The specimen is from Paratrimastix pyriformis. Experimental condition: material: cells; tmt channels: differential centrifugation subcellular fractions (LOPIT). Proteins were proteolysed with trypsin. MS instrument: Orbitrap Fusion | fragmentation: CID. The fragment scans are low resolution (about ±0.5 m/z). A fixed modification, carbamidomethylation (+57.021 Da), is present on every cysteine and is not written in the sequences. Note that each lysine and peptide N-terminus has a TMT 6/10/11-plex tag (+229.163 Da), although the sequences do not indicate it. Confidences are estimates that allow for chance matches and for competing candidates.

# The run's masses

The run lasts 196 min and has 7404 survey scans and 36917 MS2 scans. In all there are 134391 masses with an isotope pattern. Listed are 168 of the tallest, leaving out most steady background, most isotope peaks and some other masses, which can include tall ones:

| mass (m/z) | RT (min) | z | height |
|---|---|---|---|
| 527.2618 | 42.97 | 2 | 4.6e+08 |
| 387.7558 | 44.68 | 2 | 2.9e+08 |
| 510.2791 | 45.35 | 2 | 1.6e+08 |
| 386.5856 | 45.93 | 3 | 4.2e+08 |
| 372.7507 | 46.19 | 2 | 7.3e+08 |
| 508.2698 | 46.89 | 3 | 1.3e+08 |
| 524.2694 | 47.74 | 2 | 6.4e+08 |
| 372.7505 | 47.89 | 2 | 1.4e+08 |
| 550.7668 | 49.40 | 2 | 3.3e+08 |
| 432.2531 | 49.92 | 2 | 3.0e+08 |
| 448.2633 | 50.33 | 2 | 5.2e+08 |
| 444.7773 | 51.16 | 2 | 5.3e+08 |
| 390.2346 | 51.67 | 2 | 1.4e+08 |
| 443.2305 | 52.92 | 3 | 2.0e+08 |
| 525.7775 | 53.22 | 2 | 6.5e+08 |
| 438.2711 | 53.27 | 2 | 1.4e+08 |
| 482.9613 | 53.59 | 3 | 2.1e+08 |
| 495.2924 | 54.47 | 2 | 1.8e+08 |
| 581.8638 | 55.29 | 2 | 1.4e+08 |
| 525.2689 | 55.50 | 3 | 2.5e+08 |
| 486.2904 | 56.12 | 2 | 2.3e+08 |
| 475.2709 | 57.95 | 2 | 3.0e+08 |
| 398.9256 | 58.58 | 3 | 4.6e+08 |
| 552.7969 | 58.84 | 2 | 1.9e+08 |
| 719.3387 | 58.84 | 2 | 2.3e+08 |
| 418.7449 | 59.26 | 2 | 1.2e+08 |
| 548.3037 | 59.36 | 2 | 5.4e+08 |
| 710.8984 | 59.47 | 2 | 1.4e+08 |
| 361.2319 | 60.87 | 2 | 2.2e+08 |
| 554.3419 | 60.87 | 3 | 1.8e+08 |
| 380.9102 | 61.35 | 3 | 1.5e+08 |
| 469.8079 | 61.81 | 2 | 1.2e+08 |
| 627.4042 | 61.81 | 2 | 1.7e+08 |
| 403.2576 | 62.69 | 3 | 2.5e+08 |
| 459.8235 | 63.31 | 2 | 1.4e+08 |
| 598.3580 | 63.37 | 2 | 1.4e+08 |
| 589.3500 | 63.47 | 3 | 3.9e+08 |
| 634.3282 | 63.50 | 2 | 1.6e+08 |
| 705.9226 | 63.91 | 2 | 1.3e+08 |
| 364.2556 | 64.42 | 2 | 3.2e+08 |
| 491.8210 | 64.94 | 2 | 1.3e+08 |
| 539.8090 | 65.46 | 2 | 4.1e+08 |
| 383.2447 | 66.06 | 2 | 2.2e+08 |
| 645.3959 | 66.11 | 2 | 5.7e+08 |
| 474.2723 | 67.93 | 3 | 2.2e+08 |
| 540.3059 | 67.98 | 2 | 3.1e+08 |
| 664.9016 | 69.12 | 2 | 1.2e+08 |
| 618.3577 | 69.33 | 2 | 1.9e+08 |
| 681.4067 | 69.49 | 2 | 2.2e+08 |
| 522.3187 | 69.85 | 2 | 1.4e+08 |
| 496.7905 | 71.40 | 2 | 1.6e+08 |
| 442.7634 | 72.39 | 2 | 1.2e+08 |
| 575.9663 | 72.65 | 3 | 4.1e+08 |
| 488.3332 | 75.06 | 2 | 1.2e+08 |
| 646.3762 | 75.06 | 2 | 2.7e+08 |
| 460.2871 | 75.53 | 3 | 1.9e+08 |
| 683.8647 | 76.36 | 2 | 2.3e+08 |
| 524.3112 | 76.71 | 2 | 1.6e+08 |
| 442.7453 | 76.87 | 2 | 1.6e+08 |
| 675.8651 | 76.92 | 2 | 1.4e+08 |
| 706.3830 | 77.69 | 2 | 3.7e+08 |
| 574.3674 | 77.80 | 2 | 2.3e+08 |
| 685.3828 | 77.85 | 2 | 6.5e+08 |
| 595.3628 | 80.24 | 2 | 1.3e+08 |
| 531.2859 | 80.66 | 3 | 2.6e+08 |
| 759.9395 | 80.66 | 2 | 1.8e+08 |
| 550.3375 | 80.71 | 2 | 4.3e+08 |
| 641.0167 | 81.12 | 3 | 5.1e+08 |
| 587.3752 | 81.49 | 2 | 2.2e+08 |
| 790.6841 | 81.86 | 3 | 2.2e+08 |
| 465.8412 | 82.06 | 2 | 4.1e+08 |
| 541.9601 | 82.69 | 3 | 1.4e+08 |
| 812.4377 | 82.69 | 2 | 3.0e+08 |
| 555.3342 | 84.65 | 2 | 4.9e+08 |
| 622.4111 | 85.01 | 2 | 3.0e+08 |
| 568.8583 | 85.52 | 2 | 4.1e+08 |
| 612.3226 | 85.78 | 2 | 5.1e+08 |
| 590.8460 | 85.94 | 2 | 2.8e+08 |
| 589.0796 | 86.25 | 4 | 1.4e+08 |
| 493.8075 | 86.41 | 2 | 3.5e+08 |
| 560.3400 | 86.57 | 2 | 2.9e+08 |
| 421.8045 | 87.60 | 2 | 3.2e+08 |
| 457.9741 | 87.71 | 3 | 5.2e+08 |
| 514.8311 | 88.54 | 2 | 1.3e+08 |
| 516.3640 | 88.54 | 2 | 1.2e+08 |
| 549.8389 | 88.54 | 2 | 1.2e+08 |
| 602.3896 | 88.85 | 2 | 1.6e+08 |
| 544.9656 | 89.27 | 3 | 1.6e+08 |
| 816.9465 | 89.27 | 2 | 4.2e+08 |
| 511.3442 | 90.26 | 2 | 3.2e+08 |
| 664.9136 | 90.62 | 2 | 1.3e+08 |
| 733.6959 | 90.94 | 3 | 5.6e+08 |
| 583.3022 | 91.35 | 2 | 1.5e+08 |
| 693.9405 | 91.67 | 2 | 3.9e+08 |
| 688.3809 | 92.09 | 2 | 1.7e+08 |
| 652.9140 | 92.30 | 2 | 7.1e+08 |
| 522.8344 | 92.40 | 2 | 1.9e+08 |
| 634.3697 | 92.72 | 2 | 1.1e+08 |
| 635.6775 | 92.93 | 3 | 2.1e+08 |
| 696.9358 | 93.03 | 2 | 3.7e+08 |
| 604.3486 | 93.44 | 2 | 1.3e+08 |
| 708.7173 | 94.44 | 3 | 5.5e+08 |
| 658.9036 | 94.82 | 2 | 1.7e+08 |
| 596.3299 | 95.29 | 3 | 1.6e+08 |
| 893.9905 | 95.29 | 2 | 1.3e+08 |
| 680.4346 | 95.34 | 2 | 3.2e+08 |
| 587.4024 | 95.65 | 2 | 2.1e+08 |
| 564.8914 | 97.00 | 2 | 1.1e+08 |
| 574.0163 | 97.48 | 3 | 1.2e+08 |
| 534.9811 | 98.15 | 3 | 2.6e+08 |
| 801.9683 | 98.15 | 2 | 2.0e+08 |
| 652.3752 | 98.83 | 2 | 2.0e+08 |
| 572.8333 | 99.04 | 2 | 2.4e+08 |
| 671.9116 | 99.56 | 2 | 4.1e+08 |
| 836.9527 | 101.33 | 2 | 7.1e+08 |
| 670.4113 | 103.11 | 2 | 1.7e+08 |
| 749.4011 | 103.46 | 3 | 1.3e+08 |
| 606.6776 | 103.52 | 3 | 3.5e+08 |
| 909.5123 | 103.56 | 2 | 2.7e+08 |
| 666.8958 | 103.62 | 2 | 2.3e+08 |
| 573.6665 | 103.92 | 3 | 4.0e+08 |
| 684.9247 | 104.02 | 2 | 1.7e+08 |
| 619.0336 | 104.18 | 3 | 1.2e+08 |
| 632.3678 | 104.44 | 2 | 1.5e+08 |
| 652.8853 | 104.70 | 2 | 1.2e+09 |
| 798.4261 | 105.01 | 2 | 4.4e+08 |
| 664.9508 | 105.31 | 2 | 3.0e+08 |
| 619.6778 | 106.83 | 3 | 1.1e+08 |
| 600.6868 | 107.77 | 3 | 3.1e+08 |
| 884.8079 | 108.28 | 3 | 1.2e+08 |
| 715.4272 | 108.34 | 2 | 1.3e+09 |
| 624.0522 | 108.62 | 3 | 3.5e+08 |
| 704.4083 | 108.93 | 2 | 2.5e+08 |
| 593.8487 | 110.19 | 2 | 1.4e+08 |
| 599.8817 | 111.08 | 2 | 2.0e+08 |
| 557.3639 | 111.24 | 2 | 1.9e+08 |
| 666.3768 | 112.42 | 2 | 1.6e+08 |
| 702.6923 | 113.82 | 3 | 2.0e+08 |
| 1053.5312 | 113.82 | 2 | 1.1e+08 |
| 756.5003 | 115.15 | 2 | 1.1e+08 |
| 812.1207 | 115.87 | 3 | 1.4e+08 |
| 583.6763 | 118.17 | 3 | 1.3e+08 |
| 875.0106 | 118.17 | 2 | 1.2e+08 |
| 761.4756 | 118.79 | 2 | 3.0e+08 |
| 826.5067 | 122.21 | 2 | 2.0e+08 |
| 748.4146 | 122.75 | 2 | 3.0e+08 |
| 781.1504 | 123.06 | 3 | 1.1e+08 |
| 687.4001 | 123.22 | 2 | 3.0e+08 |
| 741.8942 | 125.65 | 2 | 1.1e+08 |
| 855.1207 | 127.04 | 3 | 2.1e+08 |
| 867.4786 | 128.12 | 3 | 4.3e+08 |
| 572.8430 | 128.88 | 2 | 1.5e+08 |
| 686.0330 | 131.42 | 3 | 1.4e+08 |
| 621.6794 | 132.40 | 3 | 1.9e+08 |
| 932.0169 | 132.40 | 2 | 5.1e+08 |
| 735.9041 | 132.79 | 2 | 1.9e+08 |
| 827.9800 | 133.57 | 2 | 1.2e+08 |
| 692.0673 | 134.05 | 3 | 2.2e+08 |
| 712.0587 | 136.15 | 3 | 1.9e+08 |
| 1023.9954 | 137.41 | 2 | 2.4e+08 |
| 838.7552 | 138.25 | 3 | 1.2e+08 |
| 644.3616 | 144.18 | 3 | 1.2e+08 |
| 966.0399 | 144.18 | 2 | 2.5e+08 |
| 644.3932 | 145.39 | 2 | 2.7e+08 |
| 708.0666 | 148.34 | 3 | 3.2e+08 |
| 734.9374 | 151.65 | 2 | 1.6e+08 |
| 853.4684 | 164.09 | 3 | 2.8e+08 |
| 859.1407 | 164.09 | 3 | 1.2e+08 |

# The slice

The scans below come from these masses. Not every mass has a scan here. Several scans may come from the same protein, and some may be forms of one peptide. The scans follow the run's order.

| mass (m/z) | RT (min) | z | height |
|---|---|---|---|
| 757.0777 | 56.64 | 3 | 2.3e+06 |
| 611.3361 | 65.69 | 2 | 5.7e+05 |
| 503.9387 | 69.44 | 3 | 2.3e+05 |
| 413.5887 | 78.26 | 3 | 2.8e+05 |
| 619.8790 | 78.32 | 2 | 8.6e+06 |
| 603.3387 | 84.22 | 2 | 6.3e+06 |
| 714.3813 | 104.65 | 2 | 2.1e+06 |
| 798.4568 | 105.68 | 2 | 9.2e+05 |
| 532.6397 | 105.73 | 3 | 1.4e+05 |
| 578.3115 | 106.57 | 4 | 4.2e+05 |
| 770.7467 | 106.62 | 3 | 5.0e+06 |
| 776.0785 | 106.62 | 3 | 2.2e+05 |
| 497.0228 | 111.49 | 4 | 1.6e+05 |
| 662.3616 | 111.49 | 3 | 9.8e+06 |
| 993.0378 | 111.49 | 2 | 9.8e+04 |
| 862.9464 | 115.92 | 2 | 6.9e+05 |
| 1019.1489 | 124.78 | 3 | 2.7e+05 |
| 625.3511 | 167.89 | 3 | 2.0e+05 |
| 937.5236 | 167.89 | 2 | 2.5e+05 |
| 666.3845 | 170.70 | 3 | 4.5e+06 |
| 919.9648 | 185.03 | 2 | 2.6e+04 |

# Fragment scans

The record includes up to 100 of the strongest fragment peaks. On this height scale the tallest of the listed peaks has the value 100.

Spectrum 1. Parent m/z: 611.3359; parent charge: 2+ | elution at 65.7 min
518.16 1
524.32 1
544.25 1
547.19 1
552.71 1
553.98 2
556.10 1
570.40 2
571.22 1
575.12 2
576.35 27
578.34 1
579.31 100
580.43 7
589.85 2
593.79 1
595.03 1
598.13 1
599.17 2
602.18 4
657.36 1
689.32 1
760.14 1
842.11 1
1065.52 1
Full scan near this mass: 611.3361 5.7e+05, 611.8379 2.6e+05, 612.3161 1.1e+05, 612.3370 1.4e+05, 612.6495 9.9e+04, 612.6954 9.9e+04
Match: AQM[+15.9949]VMQLR
Confidence in the match: 90%
Runners-up: none close
Fragment matches: {"b3": 576.35, "precursor-H2O++": 602.18}

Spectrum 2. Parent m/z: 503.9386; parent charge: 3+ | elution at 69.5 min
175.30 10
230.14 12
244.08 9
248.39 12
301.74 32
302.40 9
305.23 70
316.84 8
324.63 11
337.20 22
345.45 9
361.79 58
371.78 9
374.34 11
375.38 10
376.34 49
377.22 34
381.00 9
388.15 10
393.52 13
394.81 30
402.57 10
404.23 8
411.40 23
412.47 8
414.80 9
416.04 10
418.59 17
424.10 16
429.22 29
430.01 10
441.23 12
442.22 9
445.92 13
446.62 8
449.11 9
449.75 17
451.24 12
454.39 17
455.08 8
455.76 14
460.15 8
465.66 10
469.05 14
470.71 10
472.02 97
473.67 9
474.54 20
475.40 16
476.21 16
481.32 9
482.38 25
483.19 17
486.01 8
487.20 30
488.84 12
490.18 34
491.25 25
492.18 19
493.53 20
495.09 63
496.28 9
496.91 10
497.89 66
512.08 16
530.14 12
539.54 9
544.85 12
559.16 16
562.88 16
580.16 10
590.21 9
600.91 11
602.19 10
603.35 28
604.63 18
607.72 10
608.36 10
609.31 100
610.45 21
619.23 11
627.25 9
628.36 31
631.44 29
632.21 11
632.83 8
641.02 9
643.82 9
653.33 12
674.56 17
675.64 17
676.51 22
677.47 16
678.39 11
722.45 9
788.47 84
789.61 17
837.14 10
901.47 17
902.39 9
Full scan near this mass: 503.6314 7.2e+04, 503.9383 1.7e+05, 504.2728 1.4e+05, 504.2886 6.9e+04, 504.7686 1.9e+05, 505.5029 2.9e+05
Match: FPQADLPAHER
Confidence in the match: 99%
Runners-up: none close
Fragment matches: {"y5": 609.31, "b5": 788.47, "y5++": 305.23, "precursor-H2O+++": 497.89, "y6++": 361.79, "b5++": 394.81, "y5 M+1": 610.45, "b6": 901.47, "b5 M+1": 789.61, "y3": 441.23, "b6++": 451.24, "b6 M+1": 902.39, "y6": 722.45}

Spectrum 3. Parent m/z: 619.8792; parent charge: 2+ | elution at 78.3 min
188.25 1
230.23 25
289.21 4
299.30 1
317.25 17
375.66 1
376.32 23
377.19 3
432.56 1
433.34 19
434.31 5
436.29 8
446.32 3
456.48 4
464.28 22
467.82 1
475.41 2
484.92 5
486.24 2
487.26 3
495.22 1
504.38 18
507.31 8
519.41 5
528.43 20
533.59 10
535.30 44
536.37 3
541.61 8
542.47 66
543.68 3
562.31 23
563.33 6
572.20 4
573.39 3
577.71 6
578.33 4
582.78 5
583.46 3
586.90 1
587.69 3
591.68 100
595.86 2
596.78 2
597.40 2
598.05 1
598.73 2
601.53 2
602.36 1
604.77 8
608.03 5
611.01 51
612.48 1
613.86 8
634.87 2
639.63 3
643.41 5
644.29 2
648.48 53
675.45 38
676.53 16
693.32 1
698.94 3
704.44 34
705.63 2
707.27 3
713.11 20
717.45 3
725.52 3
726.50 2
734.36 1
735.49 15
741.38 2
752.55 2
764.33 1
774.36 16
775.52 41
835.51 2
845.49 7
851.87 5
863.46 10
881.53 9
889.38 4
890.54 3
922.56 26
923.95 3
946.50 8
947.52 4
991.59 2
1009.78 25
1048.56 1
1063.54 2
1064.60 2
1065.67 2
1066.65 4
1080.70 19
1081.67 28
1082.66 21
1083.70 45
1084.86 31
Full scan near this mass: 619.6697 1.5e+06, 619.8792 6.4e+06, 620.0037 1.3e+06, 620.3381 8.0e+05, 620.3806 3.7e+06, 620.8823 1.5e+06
Match: SFALSQK
Confidence in the match: 99%
Runners-up: none close
Fragment matches: {"b4": 648.48, "precursor-H2O++": 611.01, "b3": 535.30, "y5": 775.52, "y4": 704.44, "y6": 922.56, "y1": 376.32, "b2": 464.28, "y2": 504.38, "b1": 317.25, "b5": 735.49, "b6": 863.46, "a2": 436.29, "a3": 507.31, "b6-H2O": 845.49, "a1": 289.21, "b3 M+1": 536.37, "y2-NH3": 487.26, "b2-H2O": 446.32, "b5-H2O": 717.45, "y1 M+1": 377.19, "y4 M+1": 705.63}

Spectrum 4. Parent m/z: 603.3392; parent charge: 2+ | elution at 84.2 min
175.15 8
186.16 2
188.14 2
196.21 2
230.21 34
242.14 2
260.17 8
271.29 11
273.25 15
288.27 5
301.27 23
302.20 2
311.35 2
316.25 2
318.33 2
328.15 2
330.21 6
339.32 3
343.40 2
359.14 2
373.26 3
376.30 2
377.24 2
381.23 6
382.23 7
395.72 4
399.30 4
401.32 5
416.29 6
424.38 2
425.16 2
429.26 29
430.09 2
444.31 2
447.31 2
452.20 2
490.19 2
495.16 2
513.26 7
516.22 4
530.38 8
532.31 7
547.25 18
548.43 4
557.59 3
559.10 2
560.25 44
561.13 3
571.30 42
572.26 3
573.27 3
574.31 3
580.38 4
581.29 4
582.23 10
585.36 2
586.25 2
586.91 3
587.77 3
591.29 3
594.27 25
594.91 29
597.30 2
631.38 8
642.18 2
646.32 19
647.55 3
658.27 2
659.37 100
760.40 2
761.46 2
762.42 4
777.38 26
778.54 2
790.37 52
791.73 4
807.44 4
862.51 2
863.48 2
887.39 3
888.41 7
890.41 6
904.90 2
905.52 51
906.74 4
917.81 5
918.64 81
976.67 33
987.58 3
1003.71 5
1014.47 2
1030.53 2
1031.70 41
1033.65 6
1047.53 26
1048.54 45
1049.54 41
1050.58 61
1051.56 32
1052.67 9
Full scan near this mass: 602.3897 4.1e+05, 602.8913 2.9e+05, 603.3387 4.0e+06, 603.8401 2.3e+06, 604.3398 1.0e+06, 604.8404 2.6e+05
Match: AQMVMQLR
Confidence in the match: 99%
Runners-up: none close
Fragment matches: {"b4": 659.37, "b5": 790.37, "y7": 905.52, "b3": 560.25, "b7": 1031.70, "b2": 429.26, "y6": 777.38, "precursor-H2O++": 594.27, "b1": 301.27, "y5": 646.32, "y4": 547.25, "a1": 273.25, "y1": 175.15, "a4": 631.38, "a3": 532.31, "y7-NH3": 888.41, "y3": 416.29, "y2": 288.27, "a2": 401.32, "a5": 762.42, "y3-NH3": 399.30, "y4 M+1": 548.43, "b3 M+1": 561.13, "b7-NH3": 1014.47, "y6 M+1": 778.54, "b2 M+1": 430.09}

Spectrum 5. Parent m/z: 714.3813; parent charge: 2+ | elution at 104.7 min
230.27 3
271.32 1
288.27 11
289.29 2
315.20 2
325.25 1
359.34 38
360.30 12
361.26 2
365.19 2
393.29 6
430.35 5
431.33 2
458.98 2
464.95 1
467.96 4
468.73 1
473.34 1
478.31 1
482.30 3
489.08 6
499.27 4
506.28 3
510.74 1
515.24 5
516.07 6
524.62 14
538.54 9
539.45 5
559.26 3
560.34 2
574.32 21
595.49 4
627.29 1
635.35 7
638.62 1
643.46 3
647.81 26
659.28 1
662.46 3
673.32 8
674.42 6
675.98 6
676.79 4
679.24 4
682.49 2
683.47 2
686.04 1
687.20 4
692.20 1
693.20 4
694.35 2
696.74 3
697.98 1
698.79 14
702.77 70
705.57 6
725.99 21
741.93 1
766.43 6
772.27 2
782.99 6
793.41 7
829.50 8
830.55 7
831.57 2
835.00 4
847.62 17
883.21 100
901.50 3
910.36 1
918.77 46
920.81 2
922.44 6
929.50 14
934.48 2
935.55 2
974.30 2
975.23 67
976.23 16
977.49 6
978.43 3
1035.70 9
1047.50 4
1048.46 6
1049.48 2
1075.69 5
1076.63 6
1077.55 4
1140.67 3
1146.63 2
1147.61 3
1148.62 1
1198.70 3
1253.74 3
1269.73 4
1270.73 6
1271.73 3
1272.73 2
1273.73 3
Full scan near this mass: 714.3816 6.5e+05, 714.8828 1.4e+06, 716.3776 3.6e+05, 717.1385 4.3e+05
Match: YIEMYPNLR
Confidence in the match: 90%
Runners-up: none close
Fragment matches: {"b5": 929.50, "y2": 288.27, "y8": 1035.70, "b3": 635.35, "y6": 793.41, "b4": 766.43, "y7": 922.44, "b1": 393.29, "y4": 499.27, "b2": 506.28, "y4-NH3": 482.30, "a5": 901.50, "b7": 1140.67, "b8": 1253.74, "y5": 662.46, "a1": 365.19}

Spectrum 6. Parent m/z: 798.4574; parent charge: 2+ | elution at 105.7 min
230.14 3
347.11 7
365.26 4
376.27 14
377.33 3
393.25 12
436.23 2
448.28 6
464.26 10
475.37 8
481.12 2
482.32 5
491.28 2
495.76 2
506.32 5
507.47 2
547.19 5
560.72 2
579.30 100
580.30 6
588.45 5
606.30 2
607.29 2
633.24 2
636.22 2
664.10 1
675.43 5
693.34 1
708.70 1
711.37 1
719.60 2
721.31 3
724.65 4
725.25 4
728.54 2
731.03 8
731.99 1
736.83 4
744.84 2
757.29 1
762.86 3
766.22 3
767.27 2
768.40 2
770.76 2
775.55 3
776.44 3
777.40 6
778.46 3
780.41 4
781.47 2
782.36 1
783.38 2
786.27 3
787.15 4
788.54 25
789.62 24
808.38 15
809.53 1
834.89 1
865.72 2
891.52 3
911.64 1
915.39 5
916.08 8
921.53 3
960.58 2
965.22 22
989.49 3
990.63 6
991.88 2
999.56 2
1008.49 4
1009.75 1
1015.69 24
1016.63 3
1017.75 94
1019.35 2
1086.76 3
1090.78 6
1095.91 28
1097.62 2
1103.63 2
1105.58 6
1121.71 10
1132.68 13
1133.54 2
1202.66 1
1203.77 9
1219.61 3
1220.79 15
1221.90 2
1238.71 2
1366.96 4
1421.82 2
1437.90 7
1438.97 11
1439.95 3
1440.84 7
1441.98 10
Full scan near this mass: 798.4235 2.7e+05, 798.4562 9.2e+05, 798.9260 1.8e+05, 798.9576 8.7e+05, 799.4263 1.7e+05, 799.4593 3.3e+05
Match: YAN[+0.9840]GGDLSLVK
Confidence in the match: 99%
Runners-up: none close
Fragment matches: {"b3": 579.30, "y8": 1017.75, "y5": 788.54, "b6": 808.38, "b10": 1220.79, "y1": 376.27, "y9": 1132.68, "b1": 393.25, "b2": 464.26, "b9": 1121.71, "y10": 1203.77, "y2": 475.37, "b8-H2O": 990.63, "b3 M+1": 580.30, "y3": 588.45, "a6": 780.41, "a1": 365.26, "b8": 1008.49, "b7": 921.53, "y1 M+1": 377.33, "y7": 960.58, "b4": 636.22, "y9 M+1": 1133.54, "b10 M+1": 1221.90, "b6 M+1": 809.53}

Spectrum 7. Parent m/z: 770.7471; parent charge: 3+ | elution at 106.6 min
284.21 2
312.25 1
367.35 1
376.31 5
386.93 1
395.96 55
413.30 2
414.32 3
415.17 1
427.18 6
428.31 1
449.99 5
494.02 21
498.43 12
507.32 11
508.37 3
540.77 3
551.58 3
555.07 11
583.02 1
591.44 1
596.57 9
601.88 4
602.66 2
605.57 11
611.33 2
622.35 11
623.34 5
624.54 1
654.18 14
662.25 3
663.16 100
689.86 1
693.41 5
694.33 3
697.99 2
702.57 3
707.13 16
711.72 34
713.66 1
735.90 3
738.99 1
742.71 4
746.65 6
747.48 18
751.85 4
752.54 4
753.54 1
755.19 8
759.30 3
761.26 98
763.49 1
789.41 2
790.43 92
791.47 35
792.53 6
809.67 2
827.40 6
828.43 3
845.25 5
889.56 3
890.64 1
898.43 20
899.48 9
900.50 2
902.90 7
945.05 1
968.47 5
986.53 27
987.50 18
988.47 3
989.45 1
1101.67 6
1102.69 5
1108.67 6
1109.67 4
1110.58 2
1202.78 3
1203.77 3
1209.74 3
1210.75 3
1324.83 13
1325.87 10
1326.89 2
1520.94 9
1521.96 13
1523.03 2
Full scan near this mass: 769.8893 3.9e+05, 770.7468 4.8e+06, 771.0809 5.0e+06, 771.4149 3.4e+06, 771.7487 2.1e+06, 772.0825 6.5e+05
Match: HMLTDAPLTDPVPADMK
Confidence in the match: 99%
Runners-up: none close
Fragment matches: {"b10++": 663.16, "b12++": 761.26, "y5": 790.43, "y5++": 395.96, "y5 M+1": 791.47, "b11++": 711.72, "y7": 986.53, "y7++": 494.02, "b6": 898.43, "y7 M+1": 987.50, "y11++": 707.13, "b10": 1324.83, "b7++": 498.43, "b9++": 605.57, "b8++": 555.07, "y3": 622.35, "y2": 507.32, "b10 M+1": 1325.87, "b9-H2O++": 596.57, "b12": 1520.94, "b6 M+1": 899.48, "y8": 1101.67, "b5": 827.40, "b8": 1108.67, "y8 M+1": 1102.69, "y1": 376.31, "y3 M+1": 623.34, "y4": 693.41, "b12-H2O++": 751.85, "b8 M+1": 1109.67, "y9++": 601.88, "y8++": 551.58, "b5 M+1": 828.43, "b9": 1209.74, "y6": 889.56, "y2 M+1": 508.37, "b5++": 414.32, "b3": 611.33, "y6 M+1": 890.64}

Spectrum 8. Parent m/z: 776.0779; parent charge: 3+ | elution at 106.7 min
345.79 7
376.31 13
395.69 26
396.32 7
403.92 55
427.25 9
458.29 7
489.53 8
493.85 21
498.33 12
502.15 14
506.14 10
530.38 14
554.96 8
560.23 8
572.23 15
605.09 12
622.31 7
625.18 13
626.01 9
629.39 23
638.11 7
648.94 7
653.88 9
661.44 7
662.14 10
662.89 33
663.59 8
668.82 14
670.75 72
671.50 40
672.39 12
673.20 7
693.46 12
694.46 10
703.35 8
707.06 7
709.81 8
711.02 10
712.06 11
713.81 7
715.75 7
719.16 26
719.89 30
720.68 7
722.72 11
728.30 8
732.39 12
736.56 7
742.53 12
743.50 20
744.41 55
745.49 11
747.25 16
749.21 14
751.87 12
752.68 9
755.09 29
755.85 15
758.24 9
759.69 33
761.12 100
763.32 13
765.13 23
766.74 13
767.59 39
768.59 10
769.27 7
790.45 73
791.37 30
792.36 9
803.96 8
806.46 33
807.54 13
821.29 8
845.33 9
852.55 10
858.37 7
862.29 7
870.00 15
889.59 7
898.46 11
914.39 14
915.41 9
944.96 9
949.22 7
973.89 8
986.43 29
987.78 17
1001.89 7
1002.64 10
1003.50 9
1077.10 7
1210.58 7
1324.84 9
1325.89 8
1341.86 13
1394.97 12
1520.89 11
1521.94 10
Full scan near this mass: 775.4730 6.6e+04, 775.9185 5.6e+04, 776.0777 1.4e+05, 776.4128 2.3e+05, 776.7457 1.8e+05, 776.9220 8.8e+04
Against scan 7, this peptide measures about 15.99 Da heavier. Shared peaks include that scan's y3, y4, y5, y5++, y6, y7, y7++ and y11++. Shifted by that mass, divided by the ion's charge: scan 7's b6 to 914.39, b10++ to 670.75.
Match: HM[+15.9949]LTDAPLTDPVPADMK
Confidence in the match: 98%
Runners-up: none close
Fragment matches: {"y5": 790.45, "b10++": 670.75, "y5 M+1": 791.37, "y7": 986.43, "y5++": 395.69, "y7++": 493.85, "b6": 914.39, "y1": 376.31, "y12++": 742.53, "y4": 693.46, "b6 M+1": 915.41, "b4": 728.30, "y6": 889.59, "y11++": 707.06, "y3": 622.31}

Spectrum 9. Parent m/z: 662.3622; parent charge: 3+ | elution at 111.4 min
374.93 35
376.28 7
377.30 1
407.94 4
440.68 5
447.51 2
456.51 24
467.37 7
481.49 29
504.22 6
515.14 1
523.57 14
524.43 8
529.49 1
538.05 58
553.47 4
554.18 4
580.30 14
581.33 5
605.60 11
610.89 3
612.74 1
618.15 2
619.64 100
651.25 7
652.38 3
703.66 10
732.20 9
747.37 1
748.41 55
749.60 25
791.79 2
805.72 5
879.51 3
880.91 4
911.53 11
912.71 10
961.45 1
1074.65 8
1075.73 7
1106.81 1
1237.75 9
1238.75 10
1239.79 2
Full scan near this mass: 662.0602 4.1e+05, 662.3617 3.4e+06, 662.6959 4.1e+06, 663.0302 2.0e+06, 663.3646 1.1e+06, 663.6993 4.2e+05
Match: FHDANFIYPAGFK
Confidence in the match: 99%
Runners-up: none close
Fragment matches: {"b8++": 619.64, "b7++": 538.05, "y5": 748.41, "y5++": 374.93, "b6++": 481.49, "y5 M+1": 749.60, "y6++": 456.51, "y3": 580.30, "y2": 523.57, "y6": 911.53, "b10++": 703.66, "b8": 1237.75, "b11++": 732.20, "b7": 1074.65, "y4": 651.25, "y1": 376.28, "y3 M+1": 581.33, "b5++": 407.94, "y4 M+1": 652.38, "b6": 961.45}

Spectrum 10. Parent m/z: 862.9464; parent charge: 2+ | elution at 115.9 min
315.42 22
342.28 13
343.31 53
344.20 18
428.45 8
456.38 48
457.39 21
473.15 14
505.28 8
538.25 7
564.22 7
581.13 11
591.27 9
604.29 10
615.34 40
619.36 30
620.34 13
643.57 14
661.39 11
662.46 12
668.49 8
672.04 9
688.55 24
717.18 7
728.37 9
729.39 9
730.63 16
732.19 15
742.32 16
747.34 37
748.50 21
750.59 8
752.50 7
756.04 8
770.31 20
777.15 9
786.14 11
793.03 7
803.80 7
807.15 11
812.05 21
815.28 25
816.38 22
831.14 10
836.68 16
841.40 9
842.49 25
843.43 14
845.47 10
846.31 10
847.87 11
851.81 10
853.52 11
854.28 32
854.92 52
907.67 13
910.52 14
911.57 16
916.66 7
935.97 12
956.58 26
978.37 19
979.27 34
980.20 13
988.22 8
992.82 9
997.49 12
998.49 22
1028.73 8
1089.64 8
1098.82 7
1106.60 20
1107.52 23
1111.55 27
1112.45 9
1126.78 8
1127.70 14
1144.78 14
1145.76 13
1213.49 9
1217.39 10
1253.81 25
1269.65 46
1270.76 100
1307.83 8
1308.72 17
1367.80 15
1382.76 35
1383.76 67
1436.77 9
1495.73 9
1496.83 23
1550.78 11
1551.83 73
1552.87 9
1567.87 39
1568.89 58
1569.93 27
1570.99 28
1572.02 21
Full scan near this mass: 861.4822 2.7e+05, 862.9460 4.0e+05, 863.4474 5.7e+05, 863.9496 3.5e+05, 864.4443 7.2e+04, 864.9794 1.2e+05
Match: LIYQYSFYQDR
Confidence in the match: 99%
Runners-up: none close
Fragment matches: {"b1": 343.31, "precursor-NH3++": 854.92, "b2": 456.38, "y9": 1269.65, "b4": 747.34, "y10": 1382.76, "precursor-H2O++": 854.28, "b3": 619.36, "y6": 815.28, "a1": 315.42, "b4 M+1": 748.50, "y8": 1106.60, "y7": 978.37, "b5": 910.52, "b7-NH3": 1127.70, "b7": 1144.78, "b3 M+1": 620.34, "b6": 997.49, "b10": 1550.78, "y4": 581.13, "b4-H2O": 729.39, "y5": 728.37, "a2": 428.45, "b8": 1307.83, "y4-NH3": 564.22}

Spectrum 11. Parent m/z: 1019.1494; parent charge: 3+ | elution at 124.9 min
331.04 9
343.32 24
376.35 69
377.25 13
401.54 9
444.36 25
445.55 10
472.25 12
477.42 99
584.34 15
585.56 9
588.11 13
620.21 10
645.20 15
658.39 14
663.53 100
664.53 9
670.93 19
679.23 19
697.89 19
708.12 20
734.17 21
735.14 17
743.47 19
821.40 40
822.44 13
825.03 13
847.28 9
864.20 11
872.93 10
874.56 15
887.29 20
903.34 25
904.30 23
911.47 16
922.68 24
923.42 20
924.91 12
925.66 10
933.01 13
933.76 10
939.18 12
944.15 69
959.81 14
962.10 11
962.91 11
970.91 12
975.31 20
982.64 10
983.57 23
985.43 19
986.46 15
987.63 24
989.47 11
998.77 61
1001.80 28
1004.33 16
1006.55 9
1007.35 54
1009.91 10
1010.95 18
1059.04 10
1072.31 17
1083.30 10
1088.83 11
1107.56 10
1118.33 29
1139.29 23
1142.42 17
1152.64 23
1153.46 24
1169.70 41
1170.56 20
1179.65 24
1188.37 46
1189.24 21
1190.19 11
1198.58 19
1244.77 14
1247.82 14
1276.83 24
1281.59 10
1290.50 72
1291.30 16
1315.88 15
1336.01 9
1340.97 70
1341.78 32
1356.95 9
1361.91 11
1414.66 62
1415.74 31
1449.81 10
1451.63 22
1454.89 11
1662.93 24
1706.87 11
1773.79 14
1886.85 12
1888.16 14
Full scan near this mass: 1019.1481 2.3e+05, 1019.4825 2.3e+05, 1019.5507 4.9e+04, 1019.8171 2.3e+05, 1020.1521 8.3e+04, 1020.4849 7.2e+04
Match: ITPSDCPDEAVDDEISCTSAWTK
Confidence in the match: 99%
Runners-up: none close
Fragment matches: {"y3": 663.53, "y2": 477.42, "b21++": 1290.50, "b22++": 1340.97, "b15++": 944.15, "y1": 376.35, "b11": 1414.66, "b20-H2O++": 1188.37, "y8": 1169.70, "y5 or y12++": 821.40, "b11 M+1": 1415.74, "b18++": 1118.33, "b2": 444.36, "b6": 903.34, "b16++": 987.63, "y6": 922.68, "b1": 343.32, "y8-NH3 or b19-H2O++": 1152.64, "b11++": 708.12, "y8 M+1": 1170.56, "b5": 743.47, "b9": 1244.77, "b14": 1773.79, "y1 M+1": 377.25, "y15++": 970.91, "b15": 1886.85, "b7-H2O": 982.64, "b2 M+1": 445.55, "y3 M+1": 664.53}

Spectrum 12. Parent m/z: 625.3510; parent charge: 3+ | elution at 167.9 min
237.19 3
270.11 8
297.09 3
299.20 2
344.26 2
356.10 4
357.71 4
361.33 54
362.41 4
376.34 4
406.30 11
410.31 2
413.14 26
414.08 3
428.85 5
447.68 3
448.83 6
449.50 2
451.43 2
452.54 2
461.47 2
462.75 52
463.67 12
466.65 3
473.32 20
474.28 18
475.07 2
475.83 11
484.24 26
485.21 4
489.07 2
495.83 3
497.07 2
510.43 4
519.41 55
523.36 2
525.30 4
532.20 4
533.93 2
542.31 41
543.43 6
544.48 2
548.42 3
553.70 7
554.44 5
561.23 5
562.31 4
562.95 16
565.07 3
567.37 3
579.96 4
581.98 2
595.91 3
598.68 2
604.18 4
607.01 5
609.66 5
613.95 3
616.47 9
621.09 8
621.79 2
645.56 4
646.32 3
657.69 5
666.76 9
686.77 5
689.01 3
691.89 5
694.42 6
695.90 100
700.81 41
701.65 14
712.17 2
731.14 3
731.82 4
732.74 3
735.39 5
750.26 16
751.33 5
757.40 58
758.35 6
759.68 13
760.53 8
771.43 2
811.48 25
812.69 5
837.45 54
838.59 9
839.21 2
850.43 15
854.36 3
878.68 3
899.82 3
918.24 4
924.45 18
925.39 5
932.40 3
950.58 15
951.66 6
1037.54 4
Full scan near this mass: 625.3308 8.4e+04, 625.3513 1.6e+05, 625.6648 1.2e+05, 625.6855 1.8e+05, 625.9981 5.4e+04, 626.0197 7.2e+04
Match: AQIPGDILSEFLWR
Confidence in the match: 99%
Runners-up: none close
Fragment matches: {"b12++": 757.40, "b8++": 519.41, "y6": 837.45, "y2": 361.33, "b7++": 462.75, "b11++": 700.81, "b3": 542.31, "b6": 811.48, "b7": 924.45, "y5": 750.26, "b9++": 562.95, "b13++": 850.43, "y7": 950.58, "b6++": 406.30, "y7++": 475.83, "y11++": 666.76, "y6 M+1": 838.59, "b3 M+1": 543.43, "y7 M+1": 951.66, "b7 M+1": 925.39, "y5 M+1": 751.33, "y2 M+1": 362.41, "b8": 1037.54}

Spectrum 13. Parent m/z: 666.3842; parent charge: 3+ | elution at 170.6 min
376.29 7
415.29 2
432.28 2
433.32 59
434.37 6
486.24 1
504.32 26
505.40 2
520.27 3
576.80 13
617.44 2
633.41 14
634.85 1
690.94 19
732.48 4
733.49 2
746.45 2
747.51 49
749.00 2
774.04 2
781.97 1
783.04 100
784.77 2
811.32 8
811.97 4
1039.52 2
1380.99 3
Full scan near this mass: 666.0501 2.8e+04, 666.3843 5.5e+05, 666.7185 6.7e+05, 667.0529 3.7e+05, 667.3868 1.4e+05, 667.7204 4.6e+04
Match: IEYFQEILDIAGK
Confidence in the match: 99%
Runners-up: none close
Fragment matches: {"b11++": 783.04, "y2": 433.32, "b10++": 747.51, "y3": 504.32, "b9++": 690.94, "b8++": 633.41, "b7++": 576.80, "b12++": 811.32, "y1": 376.29, "y2 M+1": 434.37, "y5": 732.48, "b6++": 520.27, "y4": 617.44, "b6": 1039.52, "y3 M+1": 505.40, "y2-H2O": 415.29}

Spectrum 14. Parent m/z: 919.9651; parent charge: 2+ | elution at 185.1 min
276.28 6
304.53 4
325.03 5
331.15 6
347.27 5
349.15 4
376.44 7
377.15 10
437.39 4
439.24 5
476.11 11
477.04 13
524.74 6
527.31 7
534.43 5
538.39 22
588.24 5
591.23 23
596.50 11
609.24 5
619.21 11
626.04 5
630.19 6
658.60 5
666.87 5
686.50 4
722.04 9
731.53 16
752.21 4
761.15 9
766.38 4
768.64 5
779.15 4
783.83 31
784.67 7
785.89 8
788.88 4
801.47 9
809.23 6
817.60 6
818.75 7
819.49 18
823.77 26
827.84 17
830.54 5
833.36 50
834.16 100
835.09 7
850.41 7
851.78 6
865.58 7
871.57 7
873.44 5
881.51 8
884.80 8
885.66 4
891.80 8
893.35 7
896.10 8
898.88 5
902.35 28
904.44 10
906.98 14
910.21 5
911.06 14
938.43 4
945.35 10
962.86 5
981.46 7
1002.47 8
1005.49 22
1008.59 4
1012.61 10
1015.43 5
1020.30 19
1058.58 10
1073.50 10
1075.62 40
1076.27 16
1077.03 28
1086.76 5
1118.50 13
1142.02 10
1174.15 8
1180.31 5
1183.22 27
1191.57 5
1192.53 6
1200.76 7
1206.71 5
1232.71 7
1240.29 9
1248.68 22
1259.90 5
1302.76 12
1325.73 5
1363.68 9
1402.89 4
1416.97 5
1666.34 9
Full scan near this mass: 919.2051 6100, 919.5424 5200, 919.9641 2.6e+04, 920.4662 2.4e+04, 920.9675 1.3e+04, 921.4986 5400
Match: unknown

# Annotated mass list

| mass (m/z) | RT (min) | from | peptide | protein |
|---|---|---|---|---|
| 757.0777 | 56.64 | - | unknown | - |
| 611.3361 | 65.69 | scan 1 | AQM[+15.9949]VMQLR | F/Y-rich N-terminus family protein (A0ABQ8UIT3) |
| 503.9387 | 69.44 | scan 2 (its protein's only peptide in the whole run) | FPQADLPAHER | E3 ubiquitin-protein ligase HECTD1 (A0ABQ8UR21) (rests on one peptide) |
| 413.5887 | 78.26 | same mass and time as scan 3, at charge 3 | SFALSQK | F/Y-rich N-terminus family protein (A0ABQ8UIT3) |
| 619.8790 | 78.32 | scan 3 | SFALSQK | F/Y-rich N-terminus family protein (A0ABQ8UIT3) |
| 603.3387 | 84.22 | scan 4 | AQMVMQLR | F/Y-rich N-terminus family protein (A0ABQ8UIT3) |
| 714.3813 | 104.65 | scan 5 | YIEMYPNLR | Uncharacterized protein (A0ABQ8UMB5) |
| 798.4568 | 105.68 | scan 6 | YAN[+0.9840]GGDLSLVK | Uncharacterized protein (A0ABQ8UMB5) |
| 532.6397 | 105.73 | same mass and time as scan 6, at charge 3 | YAN[+0.9840]GGDLSLVK | Uncharacterized protein (A0ABQ8UMB5) |
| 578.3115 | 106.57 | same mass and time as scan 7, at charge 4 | HMLTDAPLTDPVPADMK | F/Y-rich N-terminus family protein (A0ABQ8UIT3) |
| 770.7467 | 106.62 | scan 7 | HMLTDAPLTDPVPADMK | F/Y-rich N-terminus family protein (A0ABQ8UIT3) |
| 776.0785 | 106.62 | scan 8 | HM[+15.9949]LTDAPLTDPVPADMK | F/Y-rich N-terminus family protein (A0ABQ8UIT3) |
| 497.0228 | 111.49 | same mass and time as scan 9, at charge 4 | FHDANFIYPAGFK | F/Y-rich N-terminus family protein (A0ABQ8UIT3) |
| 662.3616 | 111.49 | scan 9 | FHDANFIYPAGFK | F/Y-rich N-terminus family protein (A0ABQ8UIT3) |
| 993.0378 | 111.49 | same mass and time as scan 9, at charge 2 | FHDANFIYPAGFK | F/Y-rich N-terminus family protein (A0ABQ8UIT3) |
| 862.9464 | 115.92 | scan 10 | LIYQYSFYQDR | Uncharacterized protein (A0ABQ8UMB5) |
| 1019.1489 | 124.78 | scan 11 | ITPSDCPDEAVDDEISCTSAWTK | F/Y-rich N-terminus family protein (A0ABQ8UIT3) |
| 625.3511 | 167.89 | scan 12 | AQIPGDILSEFLWR | Uncharacterized protein (A0ABQ8UMB5) |
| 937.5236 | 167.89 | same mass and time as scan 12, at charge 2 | AQIPGDILSEFLWR | Uncharacterized protein (A0ABQ8UMB5) |
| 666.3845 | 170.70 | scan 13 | IEYFQEILDIAGK | F/Y-rich N-terminus family protein (A0ABQ8UIT3) |
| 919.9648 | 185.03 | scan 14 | unknown | - |

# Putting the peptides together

- Scans 1, 3, 4, 7, 8, 9, 11 and 13: 6 peptides of F/Y-rich N-terminus family protein (PAPYR_6236, A0ABQ8UIT3). These scans cover residues 28-40, 54-66, 73-95, 167-183, 433-439 and 445-452 of its 757 residues.
- Scans 5, 6, 10 and 12: 4 peptides of Uncharacterized protein (PAPYR_4337, A0ABQ8UMB5). These scans cover residues 120-128, 157-167, 185-198 and 420-430 of its 562 residues.